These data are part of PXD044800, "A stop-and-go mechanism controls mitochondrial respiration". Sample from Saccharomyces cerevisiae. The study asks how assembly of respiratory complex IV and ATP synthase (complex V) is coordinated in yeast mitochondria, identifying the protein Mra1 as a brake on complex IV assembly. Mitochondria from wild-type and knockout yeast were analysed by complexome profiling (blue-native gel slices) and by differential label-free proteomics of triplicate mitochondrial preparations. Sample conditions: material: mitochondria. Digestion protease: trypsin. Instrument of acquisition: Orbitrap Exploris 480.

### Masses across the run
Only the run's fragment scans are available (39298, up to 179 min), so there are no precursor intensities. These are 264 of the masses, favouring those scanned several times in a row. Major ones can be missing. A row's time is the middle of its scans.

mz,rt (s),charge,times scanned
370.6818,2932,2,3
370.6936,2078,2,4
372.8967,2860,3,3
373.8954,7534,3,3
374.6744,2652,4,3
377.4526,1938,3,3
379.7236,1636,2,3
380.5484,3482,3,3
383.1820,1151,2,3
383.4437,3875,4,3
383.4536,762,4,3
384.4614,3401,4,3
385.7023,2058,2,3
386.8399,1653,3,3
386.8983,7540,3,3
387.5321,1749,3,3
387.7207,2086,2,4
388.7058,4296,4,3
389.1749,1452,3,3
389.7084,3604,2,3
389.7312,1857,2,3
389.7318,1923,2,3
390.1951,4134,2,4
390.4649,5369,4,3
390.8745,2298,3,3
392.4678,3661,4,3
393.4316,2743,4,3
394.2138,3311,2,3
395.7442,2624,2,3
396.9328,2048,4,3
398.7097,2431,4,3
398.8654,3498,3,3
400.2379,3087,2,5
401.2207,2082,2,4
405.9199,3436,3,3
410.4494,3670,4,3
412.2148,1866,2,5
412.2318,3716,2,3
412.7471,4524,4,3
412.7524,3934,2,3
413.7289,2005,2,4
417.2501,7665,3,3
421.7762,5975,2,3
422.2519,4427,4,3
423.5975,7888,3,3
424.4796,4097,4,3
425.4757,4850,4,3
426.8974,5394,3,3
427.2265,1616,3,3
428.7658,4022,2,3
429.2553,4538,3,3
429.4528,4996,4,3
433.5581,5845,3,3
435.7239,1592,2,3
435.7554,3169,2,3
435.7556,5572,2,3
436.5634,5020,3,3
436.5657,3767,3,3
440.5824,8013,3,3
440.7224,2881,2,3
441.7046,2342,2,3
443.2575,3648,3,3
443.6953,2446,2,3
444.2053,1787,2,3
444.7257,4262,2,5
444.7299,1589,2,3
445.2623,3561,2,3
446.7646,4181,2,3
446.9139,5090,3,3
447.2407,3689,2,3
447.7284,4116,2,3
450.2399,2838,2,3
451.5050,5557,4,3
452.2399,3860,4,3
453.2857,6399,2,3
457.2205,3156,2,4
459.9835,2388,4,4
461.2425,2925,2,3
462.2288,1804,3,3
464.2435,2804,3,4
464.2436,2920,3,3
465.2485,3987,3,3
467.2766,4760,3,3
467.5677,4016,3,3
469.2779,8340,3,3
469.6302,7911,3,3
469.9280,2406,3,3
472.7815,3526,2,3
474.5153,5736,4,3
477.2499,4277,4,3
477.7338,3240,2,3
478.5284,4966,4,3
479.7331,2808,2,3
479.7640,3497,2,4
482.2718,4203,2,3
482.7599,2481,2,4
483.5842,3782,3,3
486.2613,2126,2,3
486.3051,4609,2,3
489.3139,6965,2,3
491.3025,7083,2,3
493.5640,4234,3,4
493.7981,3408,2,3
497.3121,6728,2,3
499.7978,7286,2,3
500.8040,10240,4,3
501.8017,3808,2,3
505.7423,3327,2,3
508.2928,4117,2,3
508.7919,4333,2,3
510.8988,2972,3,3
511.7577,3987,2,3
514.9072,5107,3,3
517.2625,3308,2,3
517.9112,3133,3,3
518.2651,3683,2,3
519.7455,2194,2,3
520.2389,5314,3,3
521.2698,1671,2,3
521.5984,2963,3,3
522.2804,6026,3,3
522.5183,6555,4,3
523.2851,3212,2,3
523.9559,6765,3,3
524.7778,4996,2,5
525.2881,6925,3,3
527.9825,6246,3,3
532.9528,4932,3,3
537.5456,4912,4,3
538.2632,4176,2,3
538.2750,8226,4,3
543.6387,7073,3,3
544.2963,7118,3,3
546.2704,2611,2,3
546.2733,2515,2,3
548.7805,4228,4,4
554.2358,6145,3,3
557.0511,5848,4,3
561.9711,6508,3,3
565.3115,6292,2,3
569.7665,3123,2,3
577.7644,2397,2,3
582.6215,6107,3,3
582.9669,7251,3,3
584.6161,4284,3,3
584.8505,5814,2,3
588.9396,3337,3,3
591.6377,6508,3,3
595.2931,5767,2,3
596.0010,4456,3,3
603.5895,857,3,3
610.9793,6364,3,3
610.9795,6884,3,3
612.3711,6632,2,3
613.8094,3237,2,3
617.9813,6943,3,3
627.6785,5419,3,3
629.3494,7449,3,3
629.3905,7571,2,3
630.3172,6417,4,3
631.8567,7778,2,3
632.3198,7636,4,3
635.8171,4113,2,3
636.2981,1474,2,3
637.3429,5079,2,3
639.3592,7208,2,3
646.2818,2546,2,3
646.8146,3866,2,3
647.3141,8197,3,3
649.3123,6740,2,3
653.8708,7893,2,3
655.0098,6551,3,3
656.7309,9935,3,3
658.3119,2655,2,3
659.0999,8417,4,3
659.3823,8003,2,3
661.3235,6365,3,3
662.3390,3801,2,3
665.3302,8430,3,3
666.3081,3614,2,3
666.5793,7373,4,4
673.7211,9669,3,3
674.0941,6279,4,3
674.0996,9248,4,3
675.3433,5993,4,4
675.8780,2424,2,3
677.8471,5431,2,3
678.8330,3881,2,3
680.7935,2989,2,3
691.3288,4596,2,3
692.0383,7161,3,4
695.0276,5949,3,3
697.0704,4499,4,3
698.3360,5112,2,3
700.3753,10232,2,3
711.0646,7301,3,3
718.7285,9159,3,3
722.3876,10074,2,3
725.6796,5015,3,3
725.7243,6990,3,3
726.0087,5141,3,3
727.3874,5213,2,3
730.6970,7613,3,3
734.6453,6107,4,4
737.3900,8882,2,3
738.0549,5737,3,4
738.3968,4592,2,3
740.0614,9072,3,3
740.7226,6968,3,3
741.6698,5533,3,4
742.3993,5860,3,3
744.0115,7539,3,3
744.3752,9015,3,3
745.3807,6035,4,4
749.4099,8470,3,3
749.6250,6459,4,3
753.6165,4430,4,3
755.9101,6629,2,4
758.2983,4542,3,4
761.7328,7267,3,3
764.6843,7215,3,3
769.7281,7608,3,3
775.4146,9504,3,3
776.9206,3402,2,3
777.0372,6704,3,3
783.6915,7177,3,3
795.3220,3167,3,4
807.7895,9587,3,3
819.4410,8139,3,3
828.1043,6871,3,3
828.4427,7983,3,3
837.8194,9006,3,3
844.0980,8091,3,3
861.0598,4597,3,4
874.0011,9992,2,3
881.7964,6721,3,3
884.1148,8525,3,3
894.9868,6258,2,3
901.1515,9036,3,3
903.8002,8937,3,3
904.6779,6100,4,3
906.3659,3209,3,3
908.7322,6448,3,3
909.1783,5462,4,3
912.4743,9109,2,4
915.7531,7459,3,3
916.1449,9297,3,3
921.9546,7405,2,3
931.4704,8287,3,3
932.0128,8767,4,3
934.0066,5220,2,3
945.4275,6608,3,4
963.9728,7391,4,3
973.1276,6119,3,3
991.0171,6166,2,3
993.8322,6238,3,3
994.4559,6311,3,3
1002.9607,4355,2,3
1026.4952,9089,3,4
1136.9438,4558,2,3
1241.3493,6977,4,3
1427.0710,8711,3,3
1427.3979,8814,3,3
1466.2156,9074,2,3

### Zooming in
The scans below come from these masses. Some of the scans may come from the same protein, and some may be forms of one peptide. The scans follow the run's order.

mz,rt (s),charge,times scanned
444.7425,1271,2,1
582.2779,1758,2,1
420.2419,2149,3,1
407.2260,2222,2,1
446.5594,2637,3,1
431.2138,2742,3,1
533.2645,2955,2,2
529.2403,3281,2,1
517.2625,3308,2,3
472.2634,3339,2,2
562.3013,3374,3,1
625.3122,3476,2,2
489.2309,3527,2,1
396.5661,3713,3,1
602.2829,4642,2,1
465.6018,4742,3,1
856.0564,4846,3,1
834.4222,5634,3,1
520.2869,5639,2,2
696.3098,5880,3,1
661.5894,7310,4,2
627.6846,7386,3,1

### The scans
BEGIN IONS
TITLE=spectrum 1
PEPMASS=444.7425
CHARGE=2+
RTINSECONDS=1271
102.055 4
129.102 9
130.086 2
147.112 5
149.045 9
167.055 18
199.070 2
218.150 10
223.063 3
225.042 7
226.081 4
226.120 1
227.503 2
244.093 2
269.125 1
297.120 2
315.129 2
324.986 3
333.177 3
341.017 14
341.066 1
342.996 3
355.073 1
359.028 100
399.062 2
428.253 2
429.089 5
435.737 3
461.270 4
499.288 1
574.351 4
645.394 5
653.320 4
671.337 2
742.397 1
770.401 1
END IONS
Putative IDs: {"ENALKDAK": "near certain, 99%"}
Source protein: Keratin, type II cytoskeletal 1 (KRT1, P04264, Homo sapiens) (or a close relative), a common contaminant
Annotated peaks:
102.055 a1
129.102 y1-18
130.086 y1-17
147.112 y1
218.150 y2
226.081 b2-18
244.093 b2
297.120 b3-18
315.129 b3
333.177 y3
428.253 internal-ALKD
435.737 precursor-18(2+)
461.270 y4
574.351 y5
645.394 y6
653.320 b6-18
671.337 b6
742.397 y7-17

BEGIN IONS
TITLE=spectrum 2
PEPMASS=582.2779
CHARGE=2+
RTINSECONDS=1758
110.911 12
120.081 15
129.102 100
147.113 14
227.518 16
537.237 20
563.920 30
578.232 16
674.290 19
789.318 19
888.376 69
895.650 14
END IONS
Putative IDs: {"FKVDHC[+57.0215]TEK": "near certain, 99%"}
Source protein: Mitochondrial genome maintenance protein MGM101 (MGM101, P32787)
Annotated peaks:
120.081 imm F
129.102 y1-18
147.113 y1
537.237 y4
674.290 y5
789.318 y6

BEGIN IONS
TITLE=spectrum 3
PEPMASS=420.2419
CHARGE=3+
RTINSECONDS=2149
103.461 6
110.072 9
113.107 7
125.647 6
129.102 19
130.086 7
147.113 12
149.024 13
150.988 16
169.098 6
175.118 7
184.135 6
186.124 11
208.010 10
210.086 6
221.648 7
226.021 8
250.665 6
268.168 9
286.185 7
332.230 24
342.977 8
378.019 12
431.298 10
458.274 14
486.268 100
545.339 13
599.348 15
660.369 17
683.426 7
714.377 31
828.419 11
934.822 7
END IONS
Putative IDs: {"LRSEIDNVK[+57.0215]K": "very likely, 90%"}
Source protein: Keratin, type II cytoskeletal 1 (KRT1, P04264, Homo sapiens) (or a close relative), a common contaminant
Annotated peaks:
129.102 y1-18
130.086 y1-17
147.113 y1
332.230 y2
431.298 y3
458.274 a4
486.268 b4
545.339 y4
599.348 b5
660.369 y5
714.377 b6
828.419 b7

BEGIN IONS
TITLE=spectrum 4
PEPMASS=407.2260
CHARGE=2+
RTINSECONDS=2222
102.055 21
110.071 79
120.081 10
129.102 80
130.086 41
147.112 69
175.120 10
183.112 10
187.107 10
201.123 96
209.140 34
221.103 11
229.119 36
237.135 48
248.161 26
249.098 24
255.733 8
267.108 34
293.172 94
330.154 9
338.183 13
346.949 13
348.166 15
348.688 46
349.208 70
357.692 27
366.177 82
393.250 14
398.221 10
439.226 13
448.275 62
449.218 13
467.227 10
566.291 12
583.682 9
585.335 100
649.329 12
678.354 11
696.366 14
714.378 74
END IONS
Putative IDs: {"VEHVTTK": "near certain, 99%"}
Source protein: Mitochondrial genome maintenance protein MGM101 (MGM101, P32787)
Annotated peaks:
102.055 imm E
110.071 imm H
129.102 y1-18
130.086 y1-17
147.112 y1
201.123 a2
209.140 internal-HV-28
229.119 b2
237.135 internal-HV
248.161 y2
249.098 internal-EH-18
267.108 internal-EH
293.172 y5(2+)
338.183 a3
348.166 b3-18
348.688 y6-18(2+)
349.208 y3
357.692 y6(2+)
366.177 b3
398.221 precursor-18(2+)
439.226 internal-HVTT
448.275 y4
467.227 internal-EHVT
566.291 b5
585.335 y5
649.329 b6-18
696.366 y6-18
714.378 y6

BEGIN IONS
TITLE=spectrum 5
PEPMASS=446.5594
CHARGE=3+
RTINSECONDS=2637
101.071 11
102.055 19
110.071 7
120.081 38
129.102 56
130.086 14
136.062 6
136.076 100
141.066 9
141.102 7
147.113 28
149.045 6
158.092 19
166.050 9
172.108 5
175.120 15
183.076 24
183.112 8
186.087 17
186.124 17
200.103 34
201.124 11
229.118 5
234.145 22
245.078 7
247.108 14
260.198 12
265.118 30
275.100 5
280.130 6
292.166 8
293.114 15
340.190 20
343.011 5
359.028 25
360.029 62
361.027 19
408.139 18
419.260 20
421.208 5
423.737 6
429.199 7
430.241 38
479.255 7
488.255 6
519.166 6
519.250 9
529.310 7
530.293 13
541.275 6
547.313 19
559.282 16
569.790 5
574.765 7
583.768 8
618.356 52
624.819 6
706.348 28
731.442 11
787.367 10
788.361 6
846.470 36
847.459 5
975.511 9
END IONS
Putative IDs: {"AQYEDIAQK[+57.0215]SK": "very likely, 90%"}
Source protein: Keratin, type II cytoskeletal 1 (KRT1, P04264, Homo sapiens) (or a close relative), a common contaminant
Annotated peaks:
101.071 imm Q
102.055 imm E
129.102 y1-18
130.086 y1-17
136.076 imm Y
147.113 y1
172.108 a2
183.076 b2-17
200.103 b2
234.145 y2
408.139 internal-YED
419.260 y3
423.737 y7(2+)
429.199 internal-EDIA
479.255 y8-18(2+)
488.255 y8(2+)
529.310 y4-18
530.293 y4-17
547.313 y4
569.790 y9(2+)
618.356 y5
624.819 y10-18(2+)
731.442 y6
846.470 y7
975.511 y8

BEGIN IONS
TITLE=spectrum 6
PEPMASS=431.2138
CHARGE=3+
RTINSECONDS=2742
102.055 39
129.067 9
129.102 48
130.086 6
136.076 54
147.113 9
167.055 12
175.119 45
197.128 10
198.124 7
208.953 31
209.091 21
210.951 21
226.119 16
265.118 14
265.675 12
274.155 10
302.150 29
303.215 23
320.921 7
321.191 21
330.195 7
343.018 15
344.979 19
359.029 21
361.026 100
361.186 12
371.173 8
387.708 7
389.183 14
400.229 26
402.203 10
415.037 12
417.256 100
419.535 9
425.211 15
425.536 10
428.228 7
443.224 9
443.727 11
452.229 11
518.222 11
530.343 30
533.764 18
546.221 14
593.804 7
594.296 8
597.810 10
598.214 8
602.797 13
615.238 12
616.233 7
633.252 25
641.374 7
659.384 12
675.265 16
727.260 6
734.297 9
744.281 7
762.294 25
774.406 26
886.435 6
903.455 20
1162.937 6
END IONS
Putative IDs: {"N[-17.0265]KYEDEINKR": "very likely, 90%"}
Source protein: Keratin, type II cytoskeletal 1 (KRT1, P04264, Homo sapiens) (or a close relative), a common contaminant
Annotated peaks:
102.055 imm E
136.076 imm Y
175.119 y1
198.124 a2
209.091 b2-17
226.119 b2
265.675 y4(2+)
303.215 y2
321.191 y5-18(2+)
330.195 y5(2+)
361.186 a3
371.173 b3-18
387.708 y6(2+)
389.183 b3
400.229 y3-17
417.256 y3
425.211 precursor-18(3+)
425.536 precursor-17(3+)
443.224 y7-18(2+)
452.229 y7(2+)
518.222 b4
530.343 y4
533.764 y8(2+)
597.810 y9(2+)
615.238 b5-18
616.233 b5-17
633.252 b5
641.374 y5-18
659.384 y5
734.297 a6
744.281 b6-18
762.294 b6
774.406 y6
886.435 y7-17
903.455 y7

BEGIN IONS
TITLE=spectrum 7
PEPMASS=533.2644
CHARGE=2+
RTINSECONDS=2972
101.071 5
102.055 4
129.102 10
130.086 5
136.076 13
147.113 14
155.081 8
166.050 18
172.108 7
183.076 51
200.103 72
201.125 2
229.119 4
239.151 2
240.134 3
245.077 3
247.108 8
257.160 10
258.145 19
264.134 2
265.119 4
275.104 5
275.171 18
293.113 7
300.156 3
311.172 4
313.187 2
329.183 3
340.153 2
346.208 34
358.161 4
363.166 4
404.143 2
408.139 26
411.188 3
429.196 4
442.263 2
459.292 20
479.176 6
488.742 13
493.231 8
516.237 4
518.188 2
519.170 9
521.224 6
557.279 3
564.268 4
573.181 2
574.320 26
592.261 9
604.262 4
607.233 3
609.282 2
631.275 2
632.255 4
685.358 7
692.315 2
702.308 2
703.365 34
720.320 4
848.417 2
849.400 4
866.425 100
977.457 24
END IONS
Relative to scan 5, the neutral mass is about 272.14 Da lighter. Shared peaks include that scan's b2 and y1. Shifted by that mass: scan 5's y4 to 275.171 (y2 here), y5 to 346.208 (y3 here), y6 to 459.292 (y4 here), y7 to 574.320 (y5 here), y8 to 703.365 (y6 here).
Putative IDs: {"AQYEDIAQK": "near certain, 99%"}
Source protein: Keratin, type II cytoskeletal 1 (KRT1, P04264, Homo sapiens) (or a close relative), a common contaminant
Annotated peaks:
101.071 imm Q
102.055 imm E
129.102 y1-18
130.086 y1-17
136.076 imm Y
147.113 y1
172.108 a2
183.076 b2-17
200.103 b2
201.125 internal-DI-28
229.119 internal-DI
245.077 internal-ED
257.160 y2-18
258.145 y2-17
265.119 internal-YE-28
275.104 internal-YE-18
275.171 y2
293.113 internal-YE
300.156 internal-DIA
313.187 internal-IAQ
329.183 y3-17
340.153 internal-EDI-18
346.208 y3
358.161 internal-EDI
363.166 b3
408.139 internal-YED
429.196 internal-EDIA
442.263 y4-17
459.292 y4
488.742 y8-18(2+)
521.224 internal-YEDI
574.320 y5
607.233 b5
702.308 b6-18
703.365 y6
720.320 b6
848.417 y7-18
849.400 y7-17
866.425 y7
977.457 y8-17

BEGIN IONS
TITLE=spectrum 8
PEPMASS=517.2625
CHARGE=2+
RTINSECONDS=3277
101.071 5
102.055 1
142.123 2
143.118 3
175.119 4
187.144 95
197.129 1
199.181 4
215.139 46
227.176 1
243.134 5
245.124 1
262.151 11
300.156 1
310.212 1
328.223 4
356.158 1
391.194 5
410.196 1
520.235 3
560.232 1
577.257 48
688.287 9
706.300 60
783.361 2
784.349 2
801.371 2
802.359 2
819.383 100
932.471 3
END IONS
Putative IDs: {"TLLEGEESR": "near certain, 99%"}
Source protein: Keratin, type II cytoskeletal 1 (KRT1, P04264, Homo sapiens) (or a close relative), a common contaminant
Annotated peaks:
102.055 imm E
175.119 y1
187.144 a2
197.129 b2-18
199.181 internal-LL-28
215.139 b2
227.176 internal-LL
243.134 internal-LE
245.124 y2-17
262.151 y2
300.156 internal-LEG
310.212 b3-18
328.223 b3
391.194 y3
410.196 y7(2+)
520.235 y4
560.232 y5-17
577.257 y5
688.287 y6-18
706.300 y6
801.371 y7-18
802.359 y7-17
819.383 y7
932.471 y8

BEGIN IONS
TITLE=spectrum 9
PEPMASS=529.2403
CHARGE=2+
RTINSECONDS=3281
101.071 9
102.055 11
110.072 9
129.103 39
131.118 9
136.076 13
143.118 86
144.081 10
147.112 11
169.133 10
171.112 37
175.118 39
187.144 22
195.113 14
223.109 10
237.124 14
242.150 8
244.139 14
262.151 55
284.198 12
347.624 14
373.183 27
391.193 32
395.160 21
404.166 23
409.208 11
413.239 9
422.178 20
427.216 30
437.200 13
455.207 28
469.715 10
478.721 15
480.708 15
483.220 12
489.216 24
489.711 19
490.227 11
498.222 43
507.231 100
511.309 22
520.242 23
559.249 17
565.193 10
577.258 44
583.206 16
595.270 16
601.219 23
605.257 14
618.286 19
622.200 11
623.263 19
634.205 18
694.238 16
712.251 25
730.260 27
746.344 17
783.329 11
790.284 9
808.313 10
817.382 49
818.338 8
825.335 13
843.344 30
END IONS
Against scan 8, this peptide measures about 23.96 Da heavier. Shared peaks include scan 8's y1, y2, y3, y4 and y5. Shifted by that mass, divided by the ion's charge: scan 8's y6 to 730.260, y7 to 843.344, y7(2+) to 422.178.
Putative IDs: {"TLLEGEESR plus an aluminium ion in place of three protons (+23.958 Da), site not determined": "very likely, 90%"}
Source protein: Keratin, type II cytoskeletal 1 (KRT1, P04264, Homo sapiens) (or a close relative), a common contaminant
Annotated peaks:
102.055 imm E
175.118 y1
187.144 a2
244.139 y2-18
262.151 y2
373.183 y3-18
391.193 y3
422.178 y7(2+)
437.200 internal-LLE[+23.9581]G
469.715 y8-18(2+)
478.721 y8(2+)
520.242 y4
559.249 y5-18
577.258 y5
712.251 y6-18
730.260 y6
825.335 y7-18
843.344 y7

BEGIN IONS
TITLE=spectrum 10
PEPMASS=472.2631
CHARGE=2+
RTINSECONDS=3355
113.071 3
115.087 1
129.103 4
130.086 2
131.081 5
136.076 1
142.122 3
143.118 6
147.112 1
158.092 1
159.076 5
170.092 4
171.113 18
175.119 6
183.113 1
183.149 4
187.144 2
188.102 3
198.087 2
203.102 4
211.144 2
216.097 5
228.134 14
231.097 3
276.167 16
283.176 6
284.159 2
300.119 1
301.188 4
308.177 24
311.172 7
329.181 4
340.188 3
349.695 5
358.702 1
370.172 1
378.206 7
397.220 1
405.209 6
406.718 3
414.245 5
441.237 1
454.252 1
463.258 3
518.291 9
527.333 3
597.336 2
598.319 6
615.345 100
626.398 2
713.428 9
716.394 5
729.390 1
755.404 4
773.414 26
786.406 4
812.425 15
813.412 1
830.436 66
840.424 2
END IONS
Putative IDs: {"LGGTPLETR": "near certain, 99%"}
Source protein: Mitochondrial genome maintenance protein MGM101 (MGM101, P32787)
Annotated peaks:
131.081 internal-GT-28
143.118 a2
158.092 y1-17
159.076 internal-GT
171.113 b2
175.119 y1
183.149 internal-PL-28
198.087 internal-GGT-18
203.102 internal-ET-28
211.144 internal-PL
216.097 internal-GGT
228.134 b3
231.097 internal-ET
276.167 y2
301.188 a4
308.177 y5(2+)
311.172 b4-18
329.181 b4
340.188 internal-PLE
349.695 y6-18(2+)
358.702 y6(2+)
378.206 y7-18(2+)
405.209 y3
406.718 y8-18(2+)
441.237 internal-TPLE
463.258 precursor-18(2+)
518.291 y4
597.336 y5-18
598.319 y5-17
615.345 y5
716.394 y6
755.404 y7-18
773.414 y7
812.425 y8-18
813.412 y8-17
830.436 y8

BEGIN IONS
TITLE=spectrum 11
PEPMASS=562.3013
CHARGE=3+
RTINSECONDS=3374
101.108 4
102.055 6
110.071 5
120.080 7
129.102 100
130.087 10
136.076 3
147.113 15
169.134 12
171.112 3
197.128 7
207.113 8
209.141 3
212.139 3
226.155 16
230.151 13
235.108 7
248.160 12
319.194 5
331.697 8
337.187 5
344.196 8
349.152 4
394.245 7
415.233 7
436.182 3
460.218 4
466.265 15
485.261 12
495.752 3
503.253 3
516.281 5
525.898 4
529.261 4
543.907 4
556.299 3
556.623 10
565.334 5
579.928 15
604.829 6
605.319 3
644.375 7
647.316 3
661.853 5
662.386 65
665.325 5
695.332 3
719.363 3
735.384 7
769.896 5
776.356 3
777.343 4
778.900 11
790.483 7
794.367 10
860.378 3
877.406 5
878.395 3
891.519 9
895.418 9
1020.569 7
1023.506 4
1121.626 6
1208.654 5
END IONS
Putative IDs: {"KSFNSTETKPVFATK": "near certain, 99%"}
Source protein: Mitochondrial genome maintenance protein MGM101 (MGM101, P32787)
Annotated peaks:
101.108 a1
102.055 imm E
120.080 imm F
129.102 y1-18
130.087 y1-17
147.113 y1
169.134 internal-PV-28
197.128 internal-PV
207.113 internal-SF-28
226.155 internal-KP
230.151 y2-18
235.108 internal-SF
248.160 y2
319.194 y3
331.697 y6(2+)
344.196 internal-PVF
349.152 internal-SFN
415.233 internal-PVFA
436.182 internal-SFNS
460.218 b4-17
466.265 y4
503.253 b9-18(2+)
516.281 internal-PVFAT
556.299 precursor-18(3+)
556.623 precursor-17(3+)
565.334 y5
604.829 y11(2+)
644.375 y6-18
647.316 b6-18
661.853 y12(2+)
662.386 y6
665.325 b6
735.384 y13(2+)
769.896 b14(2+)
776.356 b7-18
777.343 b7-17
778.900 y14(2+)
790.483 y7
794.367 b7
877.406 b8-18
878.395 b8-17
891.519 y8
895.418 b8
1020.569 y9
1023.506 b9
1121.626 y10
1208.654 y11

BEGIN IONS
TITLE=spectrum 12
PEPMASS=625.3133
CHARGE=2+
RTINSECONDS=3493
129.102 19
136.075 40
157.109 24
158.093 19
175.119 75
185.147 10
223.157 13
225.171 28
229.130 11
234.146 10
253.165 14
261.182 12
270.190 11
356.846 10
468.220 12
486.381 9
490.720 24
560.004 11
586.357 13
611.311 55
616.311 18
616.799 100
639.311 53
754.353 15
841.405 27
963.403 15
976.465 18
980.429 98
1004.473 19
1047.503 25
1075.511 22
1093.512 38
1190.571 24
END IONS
Putative IDs: {"RLDDLETTMR": "long shot, 30%"}
Source protein: Chromatin structure-remodeling complex subunit SFH1 (SFH1, Q06168), if the peptide is right
Annotated peaks:
157.109 y1-18
158.093 y1-17
175.119 y1
253.165 b2-17
270.190 b2
490.720 y8(2+)
616.311 precursor-18(2+)
616.799 precursor-17(2+)
963.403 y8-17
980.429 y8
1047.503 a9
1075.511 b9
1093.512 y9

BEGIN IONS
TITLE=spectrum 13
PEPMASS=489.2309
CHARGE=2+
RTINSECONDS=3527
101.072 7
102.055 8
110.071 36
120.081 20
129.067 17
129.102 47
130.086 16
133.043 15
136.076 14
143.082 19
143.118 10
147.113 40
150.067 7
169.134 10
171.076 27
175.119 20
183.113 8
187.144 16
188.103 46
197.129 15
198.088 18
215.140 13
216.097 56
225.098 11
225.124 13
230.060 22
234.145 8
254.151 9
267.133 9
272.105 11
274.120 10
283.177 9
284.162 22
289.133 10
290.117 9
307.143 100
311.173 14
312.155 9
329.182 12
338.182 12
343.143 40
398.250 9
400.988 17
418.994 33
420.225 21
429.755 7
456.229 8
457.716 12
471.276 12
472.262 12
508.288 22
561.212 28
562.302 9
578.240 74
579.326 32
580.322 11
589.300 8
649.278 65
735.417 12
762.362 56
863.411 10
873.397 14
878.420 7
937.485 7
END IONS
Putative IDs: {"NTIDDANSK": "very likely, 85%"}
Source protein: AP-2 complex subunit alpha (APL3, A6ZKR0)
Annotated peaks:
129.102 y1-18
130.086 y1-17
147.113 y1
188.103 a2
198.088 b2-18
216.097 b2
234.145 y2
311.173 b3-18
312.155 b3-17
329.182 b3
649.278 y6
762.362 y7
863.411 y8

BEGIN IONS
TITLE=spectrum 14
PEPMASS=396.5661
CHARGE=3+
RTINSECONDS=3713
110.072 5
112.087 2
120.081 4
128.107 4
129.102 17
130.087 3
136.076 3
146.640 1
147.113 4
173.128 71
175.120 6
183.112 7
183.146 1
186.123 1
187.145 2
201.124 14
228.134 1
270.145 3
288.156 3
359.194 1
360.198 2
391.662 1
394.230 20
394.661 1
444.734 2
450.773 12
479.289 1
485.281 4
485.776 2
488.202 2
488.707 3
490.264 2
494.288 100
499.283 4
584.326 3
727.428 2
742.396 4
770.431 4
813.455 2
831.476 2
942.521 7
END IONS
Putative IDs: {"SISISVAR[+14.0157]GGGR[+14.0157]": "toss-up, 40%"}
Source protein: Keratin, type II cytoskeletal 1 (KRT1, P04264, Homo sapiens) (or a close relative), a common contaminant, if the peptide is right
Annotated peaks:
173.128 a2
183.112 b2-18
201.124 b2
270.145 b3-18
288.156 b3
360.198 y4
394.230 y8(2+)
450.773 y9(2+)
485.281 y10-18(2+)
485.776 y10-17(2+)
494.288 y10(2+)
584.326 y6-17
770.431 y8-17

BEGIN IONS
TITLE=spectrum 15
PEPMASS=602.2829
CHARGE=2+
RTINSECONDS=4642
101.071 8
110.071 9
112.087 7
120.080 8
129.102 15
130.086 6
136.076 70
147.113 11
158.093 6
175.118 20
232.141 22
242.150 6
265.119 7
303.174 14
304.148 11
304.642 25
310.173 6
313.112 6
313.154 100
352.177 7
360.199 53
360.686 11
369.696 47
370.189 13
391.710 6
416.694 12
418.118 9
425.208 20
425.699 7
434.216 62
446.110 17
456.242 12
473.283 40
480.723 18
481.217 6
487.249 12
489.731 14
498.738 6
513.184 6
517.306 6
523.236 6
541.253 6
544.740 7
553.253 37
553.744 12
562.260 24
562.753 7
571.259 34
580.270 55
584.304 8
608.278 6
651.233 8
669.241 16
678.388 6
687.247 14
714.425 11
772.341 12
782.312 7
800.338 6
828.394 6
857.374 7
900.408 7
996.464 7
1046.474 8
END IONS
Putative IDs: {"YEELQITAGR + an aluminium ion in place of three protons (+23.958 Da) (site open)": "likely, 65%"}
Source protein: Keratin, type II cytoskeletal 1 (KRT1, P04264, Homo sapiens) (or a close relative), a common contaminant, if the peptide is right
Annotated peaks:
101.071 imm Q
112.087 imm R-17
136.076 imm Y
158.093 y1-17
175.118 y1
232.141 y2
303.174 y3
418.118 a3
446.110 b3
517.306 y5
669.241 b5-18
687.247 b5
772.341 a6
782.312 b6-18
800.338 b6

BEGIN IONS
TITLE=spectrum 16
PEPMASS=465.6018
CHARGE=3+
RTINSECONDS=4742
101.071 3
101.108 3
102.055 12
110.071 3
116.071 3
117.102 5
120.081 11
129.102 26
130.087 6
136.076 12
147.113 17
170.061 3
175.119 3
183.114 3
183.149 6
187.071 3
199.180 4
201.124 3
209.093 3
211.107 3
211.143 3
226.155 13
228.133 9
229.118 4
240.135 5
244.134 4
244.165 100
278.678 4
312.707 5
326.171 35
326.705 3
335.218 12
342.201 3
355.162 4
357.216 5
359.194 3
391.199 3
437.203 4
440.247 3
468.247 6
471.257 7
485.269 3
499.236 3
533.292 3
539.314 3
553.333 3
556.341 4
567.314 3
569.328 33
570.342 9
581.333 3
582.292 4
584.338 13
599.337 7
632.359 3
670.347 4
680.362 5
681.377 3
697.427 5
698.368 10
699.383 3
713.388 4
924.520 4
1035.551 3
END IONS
Putative IDs: {"VQKDLIEPLDPK": "near certain, 99%"}
Source protein: Mitochondrial genome maintenance protein MGM101 (MGM101, P32787)
Annotated peaks:
101.071 imm Q
101.108 imm K
102.055 imm E
129.102 y1-18
130.087 y1-17
147.113 y1
183.149 internal-PL-28
201.124 internal-DL-28
211.107 b2-17
211.143 internal-PL
226.155 y2-18
228.133 b2
229.118 internal-DL
244.165 y2
326.171 internal-PLD
342.201 internal-DLI
357.216 internal-KDL
359.194 y3
471.257 b4
485.269 internal-QKDL
567.314 b5-17
569.328 y5
584.338 b5
680.362 y6-18
697.427 b6
698.368 y6

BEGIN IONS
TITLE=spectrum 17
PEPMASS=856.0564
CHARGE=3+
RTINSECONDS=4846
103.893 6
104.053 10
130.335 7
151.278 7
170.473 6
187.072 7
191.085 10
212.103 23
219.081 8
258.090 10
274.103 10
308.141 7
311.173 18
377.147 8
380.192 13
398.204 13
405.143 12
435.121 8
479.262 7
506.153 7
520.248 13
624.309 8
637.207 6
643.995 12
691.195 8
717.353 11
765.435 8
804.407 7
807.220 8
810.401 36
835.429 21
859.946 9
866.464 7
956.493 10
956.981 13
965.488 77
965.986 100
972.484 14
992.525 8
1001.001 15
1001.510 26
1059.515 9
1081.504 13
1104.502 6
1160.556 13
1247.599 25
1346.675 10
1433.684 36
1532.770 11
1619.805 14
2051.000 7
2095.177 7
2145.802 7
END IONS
Putative IDs: {"MSGEC[+57.0215]APN[+0.9840]VSVSVSTSHTTISGGGSR": "likely, 75%", "MSGEC[+57.0215]APNVSVSVSTSHTTISGGGSR selected as M+1": "long shot, 10%"}
Source protein: Keratin, type II cytoskeletal 1 (KRT1, P04264, Homo sapiens) (or a close relative), a common contaminant, if the peptide is right
Annotated peaks for the leading candidate:
104.053 imm M
187.072 internal-GE
191.085 a2
219.081 b2
258.090 b3-18
274.103 internal-SGE
377.147 a4
405.143 b4
520.248 y6
624.309 y13(2+)
717.353 y15(2+)
810.401 y17(2+)
835.429 y9
859.946 y18(2+)
956.981 y20-18(2+)
965.986 y20(2+)
972.484 y10
1001.510 y21(2+)
1059.515 y11
1081.504 y22(2+)
1160.556 y12
1247.599 y13
1346.675 y14
1433.684 y15
1532.770 y16
1619.805 y17

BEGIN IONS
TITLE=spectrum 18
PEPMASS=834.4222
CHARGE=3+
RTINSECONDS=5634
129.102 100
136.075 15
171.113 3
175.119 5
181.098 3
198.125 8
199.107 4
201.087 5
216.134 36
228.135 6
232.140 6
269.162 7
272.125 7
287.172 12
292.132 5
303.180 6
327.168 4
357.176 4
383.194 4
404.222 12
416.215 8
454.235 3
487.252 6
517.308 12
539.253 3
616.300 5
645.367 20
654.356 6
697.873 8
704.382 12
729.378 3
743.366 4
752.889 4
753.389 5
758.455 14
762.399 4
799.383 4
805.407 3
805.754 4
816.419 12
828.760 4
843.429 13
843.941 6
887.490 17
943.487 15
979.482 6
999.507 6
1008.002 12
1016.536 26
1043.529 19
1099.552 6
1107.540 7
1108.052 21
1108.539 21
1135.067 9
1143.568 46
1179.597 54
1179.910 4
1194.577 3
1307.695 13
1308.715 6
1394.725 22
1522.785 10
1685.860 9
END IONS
Putative IDs: {"SKAEAESLYQSKYEELQITAGR": "near certain, 99%"}
Source protein: Keratin, type II cytoskeletal 1 (KRT1, P04264, Homo sapiens) (or a close relative), a common contaminant
Annotated peaks:
136.075 imm Y
175.119 y1
198.125 b2-18
199.107 b2-17
201.087 internal-AE
216.134 b2
232.140 y2
269.162 b3-18
272.125 internal-AEA
287.172 b3
292.132 internal-YQ
303.180 y3
404.222 y4
416.215 b4
487.252 b5
517.308 y5
616.300 b6
645.367 y6
654.356 y11(2+)
697.873 y12(2+)
743.366 b13(2+)
752.889 y13-18(2+)
753.389 y13-17(2+)
758.455 y7
799.383 b8-17
805.407 y21(3+)
816.419 b8
828.760 precursor-17(3+)
843.429 y14(2+)
887.490 y8
943.487 y16(2+)
979.482 b9
999.507 y9-17
1008.002 y17(2+)
1016.536 y9
1043.529 y18(2+)
1099.552 y19-17(2+)
1107.540 b10
1108.052 y19(2+)
1135.067 y20-17(2+)
1143.568 y20(2+)
1179.597 y10
1194.577 b11
1307.695 y11
1394.725 y12
1522.785 y13
1685.860 y14

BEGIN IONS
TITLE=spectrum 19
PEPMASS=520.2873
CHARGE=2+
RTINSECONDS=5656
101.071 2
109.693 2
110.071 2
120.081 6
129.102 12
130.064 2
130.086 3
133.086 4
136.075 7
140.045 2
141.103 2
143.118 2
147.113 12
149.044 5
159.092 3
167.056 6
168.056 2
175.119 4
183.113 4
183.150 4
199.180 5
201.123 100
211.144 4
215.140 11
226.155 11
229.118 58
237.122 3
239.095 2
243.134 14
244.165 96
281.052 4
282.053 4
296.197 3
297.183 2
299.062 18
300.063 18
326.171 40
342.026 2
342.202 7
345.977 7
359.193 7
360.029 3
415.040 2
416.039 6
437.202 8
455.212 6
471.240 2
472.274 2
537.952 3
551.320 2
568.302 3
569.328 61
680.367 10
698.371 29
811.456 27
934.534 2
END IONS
Compared with scan 16, this peptide measures about 355.22 Da lighter. Recurring here: that scan's y1, y2, y3, y5 and y6. Moved by the same mass: scan 16's b5 to 229.118 (b2 here), b6 to 342.202 (b3 here).
Putative IDs: {"DLIEPLDPK": "near certain, 99%"}
Source protein: Mitochondrial genome maintenance protein MGM101 (MGM101, P32787)
Annotated peaks:
129.102 y1-18
130.086 y1-17
147.113 y1
183.150 internal-PL-28
201.123 a2
211.144 internal-PL
215.140 internal-IE-28
226.155 y2-18
229.118 b2
243.134 internal-IE
244.165 y2
326.171 internal-PLD
342.202 b3
359.193 y3
455.212 internal-EPLD
471.240 b4
472.274 y4
551.320 y5-18
568.302 b5
569.328 y5
680.367 y6-18
698.371 y6
811.456 y7

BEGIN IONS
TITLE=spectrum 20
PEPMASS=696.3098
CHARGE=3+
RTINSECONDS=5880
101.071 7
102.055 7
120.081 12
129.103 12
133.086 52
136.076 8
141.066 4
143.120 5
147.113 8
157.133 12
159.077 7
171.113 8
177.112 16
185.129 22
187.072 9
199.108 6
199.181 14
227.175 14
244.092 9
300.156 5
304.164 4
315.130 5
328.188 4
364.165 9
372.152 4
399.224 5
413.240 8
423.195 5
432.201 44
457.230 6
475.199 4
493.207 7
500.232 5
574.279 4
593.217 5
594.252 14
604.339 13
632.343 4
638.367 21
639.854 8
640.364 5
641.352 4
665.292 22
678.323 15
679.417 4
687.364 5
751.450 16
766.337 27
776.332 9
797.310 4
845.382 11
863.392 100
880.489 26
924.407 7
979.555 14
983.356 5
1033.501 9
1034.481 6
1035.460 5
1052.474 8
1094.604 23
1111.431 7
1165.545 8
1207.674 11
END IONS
Putative IDs: {"GEQDYFNEAGIPTATEGC[+57.0215]K": "very likely, 90%"}
Source protein: Mitochondrial genome maintenance protein MGM101 (MGM101, P32787)
Annotated peaks:
101.071 imm Q
102.055 imm E
120.081 imm F
129.103 y1-18
136.076 imm Y
143.120 internal-GI-28
147.113 y1
159.077 a2
171.113 internal-GI
187.072 b2
199.108 internal-PT
244.092 internal-QD
315.130 b3
364.165 y3
372.152 internal-NEAG
423.195 y8-18(2+)
432.201 y8(2+)
475.199 y4-18
493.207 y4
500.232 internal-PTATE
593.217 b5
594.252 y5
665.292 y6
766.337 y7
845.382 y8-18
863.392 y8
1033.501 y10
1111.431 b10

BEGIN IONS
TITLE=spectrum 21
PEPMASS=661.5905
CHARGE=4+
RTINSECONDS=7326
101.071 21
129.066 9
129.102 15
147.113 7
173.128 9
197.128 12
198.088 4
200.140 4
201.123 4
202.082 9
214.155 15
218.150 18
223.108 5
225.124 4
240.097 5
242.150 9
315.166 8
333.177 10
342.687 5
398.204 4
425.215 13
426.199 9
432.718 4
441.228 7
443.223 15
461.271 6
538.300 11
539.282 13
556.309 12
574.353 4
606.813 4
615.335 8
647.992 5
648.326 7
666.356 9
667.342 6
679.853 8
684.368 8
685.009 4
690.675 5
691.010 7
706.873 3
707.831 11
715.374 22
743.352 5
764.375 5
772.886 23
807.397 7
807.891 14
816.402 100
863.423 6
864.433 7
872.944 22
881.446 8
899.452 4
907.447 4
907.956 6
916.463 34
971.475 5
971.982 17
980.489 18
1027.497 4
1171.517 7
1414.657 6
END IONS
Relative to scan 1, this peptide measures about 1754.86 Da heavier. The peaks in common include that scan's y1, y2, y3, y4 and y5.
Putative IDs: {"QISNLQQSISDAEQRGENALKDAK": "near certain, 99%"}
Source protein: Keratin, type II cytoskeletal 1 (KRT1, P04264, Homo sapiens) (or a close relative), a common contaminant
Annotated peaks:
101.071 a1
129.102 y1-18
147.113 y1
200.140 y2-18
201.123 y2-17
202.082 internal-SN
214.155 a2
218.150 y2
225.124 b2-17
242.150 b2
315.166 y3-18
333.177 y3
425.215 b4-18
426.199 b4-17
443.223 b4
461.271 y4
538.300 b5-18
539.282 b5-17
556.309 b5
574.353 y5
615.335 y11(2+)
666.356 b6-18
667.342 b6-17
679.853 y12(2+)
684.368 b6
715.374 y13(2+)
764.375 y14-17(2+)
772.886 y14(2+)
807.397 y15-18(2+)
807.891 y15-17(2+)
816.402 y15(2+)
864.433 y16-17(2+)
872.944 y16(2+)
881.446 b8-18
899.452 b8
907.447 y17-18(2+)
907.956 y17-18(2+) iso1
916.463 y17(2+)
971.475 y18-18(2+)
971.982 y18-17(2+)
980.489 y18(2+)

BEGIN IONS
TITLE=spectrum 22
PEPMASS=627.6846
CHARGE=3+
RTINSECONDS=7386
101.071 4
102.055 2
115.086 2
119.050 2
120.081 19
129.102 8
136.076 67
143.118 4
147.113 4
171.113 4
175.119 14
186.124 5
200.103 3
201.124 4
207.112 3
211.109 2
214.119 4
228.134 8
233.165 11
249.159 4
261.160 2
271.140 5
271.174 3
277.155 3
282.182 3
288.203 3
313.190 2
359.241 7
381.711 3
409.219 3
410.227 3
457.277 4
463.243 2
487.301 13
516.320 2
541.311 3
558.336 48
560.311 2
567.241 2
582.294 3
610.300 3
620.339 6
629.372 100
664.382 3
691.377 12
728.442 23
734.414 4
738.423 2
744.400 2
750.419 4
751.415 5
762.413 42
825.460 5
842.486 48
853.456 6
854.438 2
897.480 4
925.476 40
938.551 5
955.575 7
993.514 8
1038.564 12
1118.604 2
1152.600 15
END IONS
Putative IDs: unassigned
Seems to contain ions of: KAGISYAAYLNVAAQAIR (3+), giving y1 175.119, y2 288.203, y3 359.241, b5 457.277, y4 487.301, y5 558.336, b6 620.339, y6 629.372, b7 691.377, y7 728.442, b8 762.413, y8 842.486, b9 925.476, b10 1038.564, b11 1152.600

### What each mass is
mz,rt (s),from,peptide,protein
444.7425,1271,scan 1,ENALKDAK,"KRT1 of Homo sapiens (or a close relative), a contaminant"
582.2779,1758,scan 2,FKVDHC[+57.0215]TEK,MGM101
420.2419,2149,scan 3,LRSEIDNVK[+57.0215]K,"KRT1 of Homo sapiens (or a close relative), a contaminant"
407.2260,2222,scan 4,VEHVTTK,MGM101
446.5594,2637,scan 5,AQYEDIAQK[+57.0215]SK,"KRT1 of Homo sapiens (or a close relative), a contaminant"
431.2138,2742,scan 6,N[-17.0265]KYEDEINKR,"KRT1 of Homo sapiens (or a close relative), a contaminant"
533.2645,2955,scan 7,AQYEDIAQK,"KRT1 of Homo sapiens (or a close relative), a contaminant"
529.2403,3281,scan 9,"TLLEGEESR and an aluminium ion in place of three protons (+23.958 Da), position not fixed by the fragments","KRT1 of Homo sapiens (or a close relative), a contaminant"
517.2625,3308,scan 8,TLLEGEESR,"KRT1 of Homo sapiens (or a close relative), a contaminant"
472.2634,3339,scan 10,LGGTPLETR,MGM101
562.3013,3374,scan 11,KSFNSTETKPVFATK,MGM101
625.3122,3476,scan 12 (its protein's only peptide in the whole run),RLDDLETTMR (only a guess),"SFH1, if the peptide is right (rests on one peptide)"
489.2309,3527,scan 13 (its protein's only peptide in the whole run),NTIDDANSK,APL3 (rests on one peptide)
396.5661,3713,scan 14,SISISVAR[+14.0157]GGGR[+14.0157] (only a guess),"KRT1 of Homo sapiens (or a close relative), a contaminant, if the peptide is right"
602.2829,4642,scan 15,"YEELQITAGR and an aluminium ion in place of three protons (+23.958 Da), position not fixed by the fragments (uncertain)","KRT1 of Homo sapiens (or a close relative), a contaminant, if the peptide is right"
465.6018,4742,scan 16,VQKDLIEPLDPK,MGM101
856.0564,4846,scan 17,MSGEC[+57.0215]APN[+0.9840]VSVSVSTSHTTISGGGSR (uncertain),"KRT1 of Homo sapiens (or a close relative), a contaminant, if the peptide is right"
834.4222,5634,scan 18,SKAEAESLYQSKYEELQITAGR,"KRT1 of Homo sapiens (or a close relative), a contaminant"
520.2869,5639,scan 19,DLIEPLDPK,MGM101
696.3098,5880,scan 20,GEQDYFNEAGIPTATEGC[+57.0215]K,MGM101
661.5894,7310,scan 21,QISNLQQSISDAEQRGENALKDAK,"KRT1 of Homo sapiens (or a close relative), a contaminant"
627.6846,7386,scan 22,unknown,-

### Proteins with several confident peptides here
- Scans 1, 3, 5, 6, 7, 8, 9, 18 and 21: 8 peptides of Keratin, type II cytoskeletal 1 (KRT1, P04264, Homo sapiens), a common contaminant. These scans cover residues 268-277, 356-386, 408-441 and 484-492 of its 644 residues. Scans 14, 15 and 17 may belong here too.
- Scans 2, 4, 10, 11, 16, 19 and 20: 7 peptides of Mitochondrial genome maintenance protein MGM101 (MGM101, P32787). These scans cover residues 39-53, 73-81, 117-128, 191-209, 235-243 and 245-251 of its 269 residues.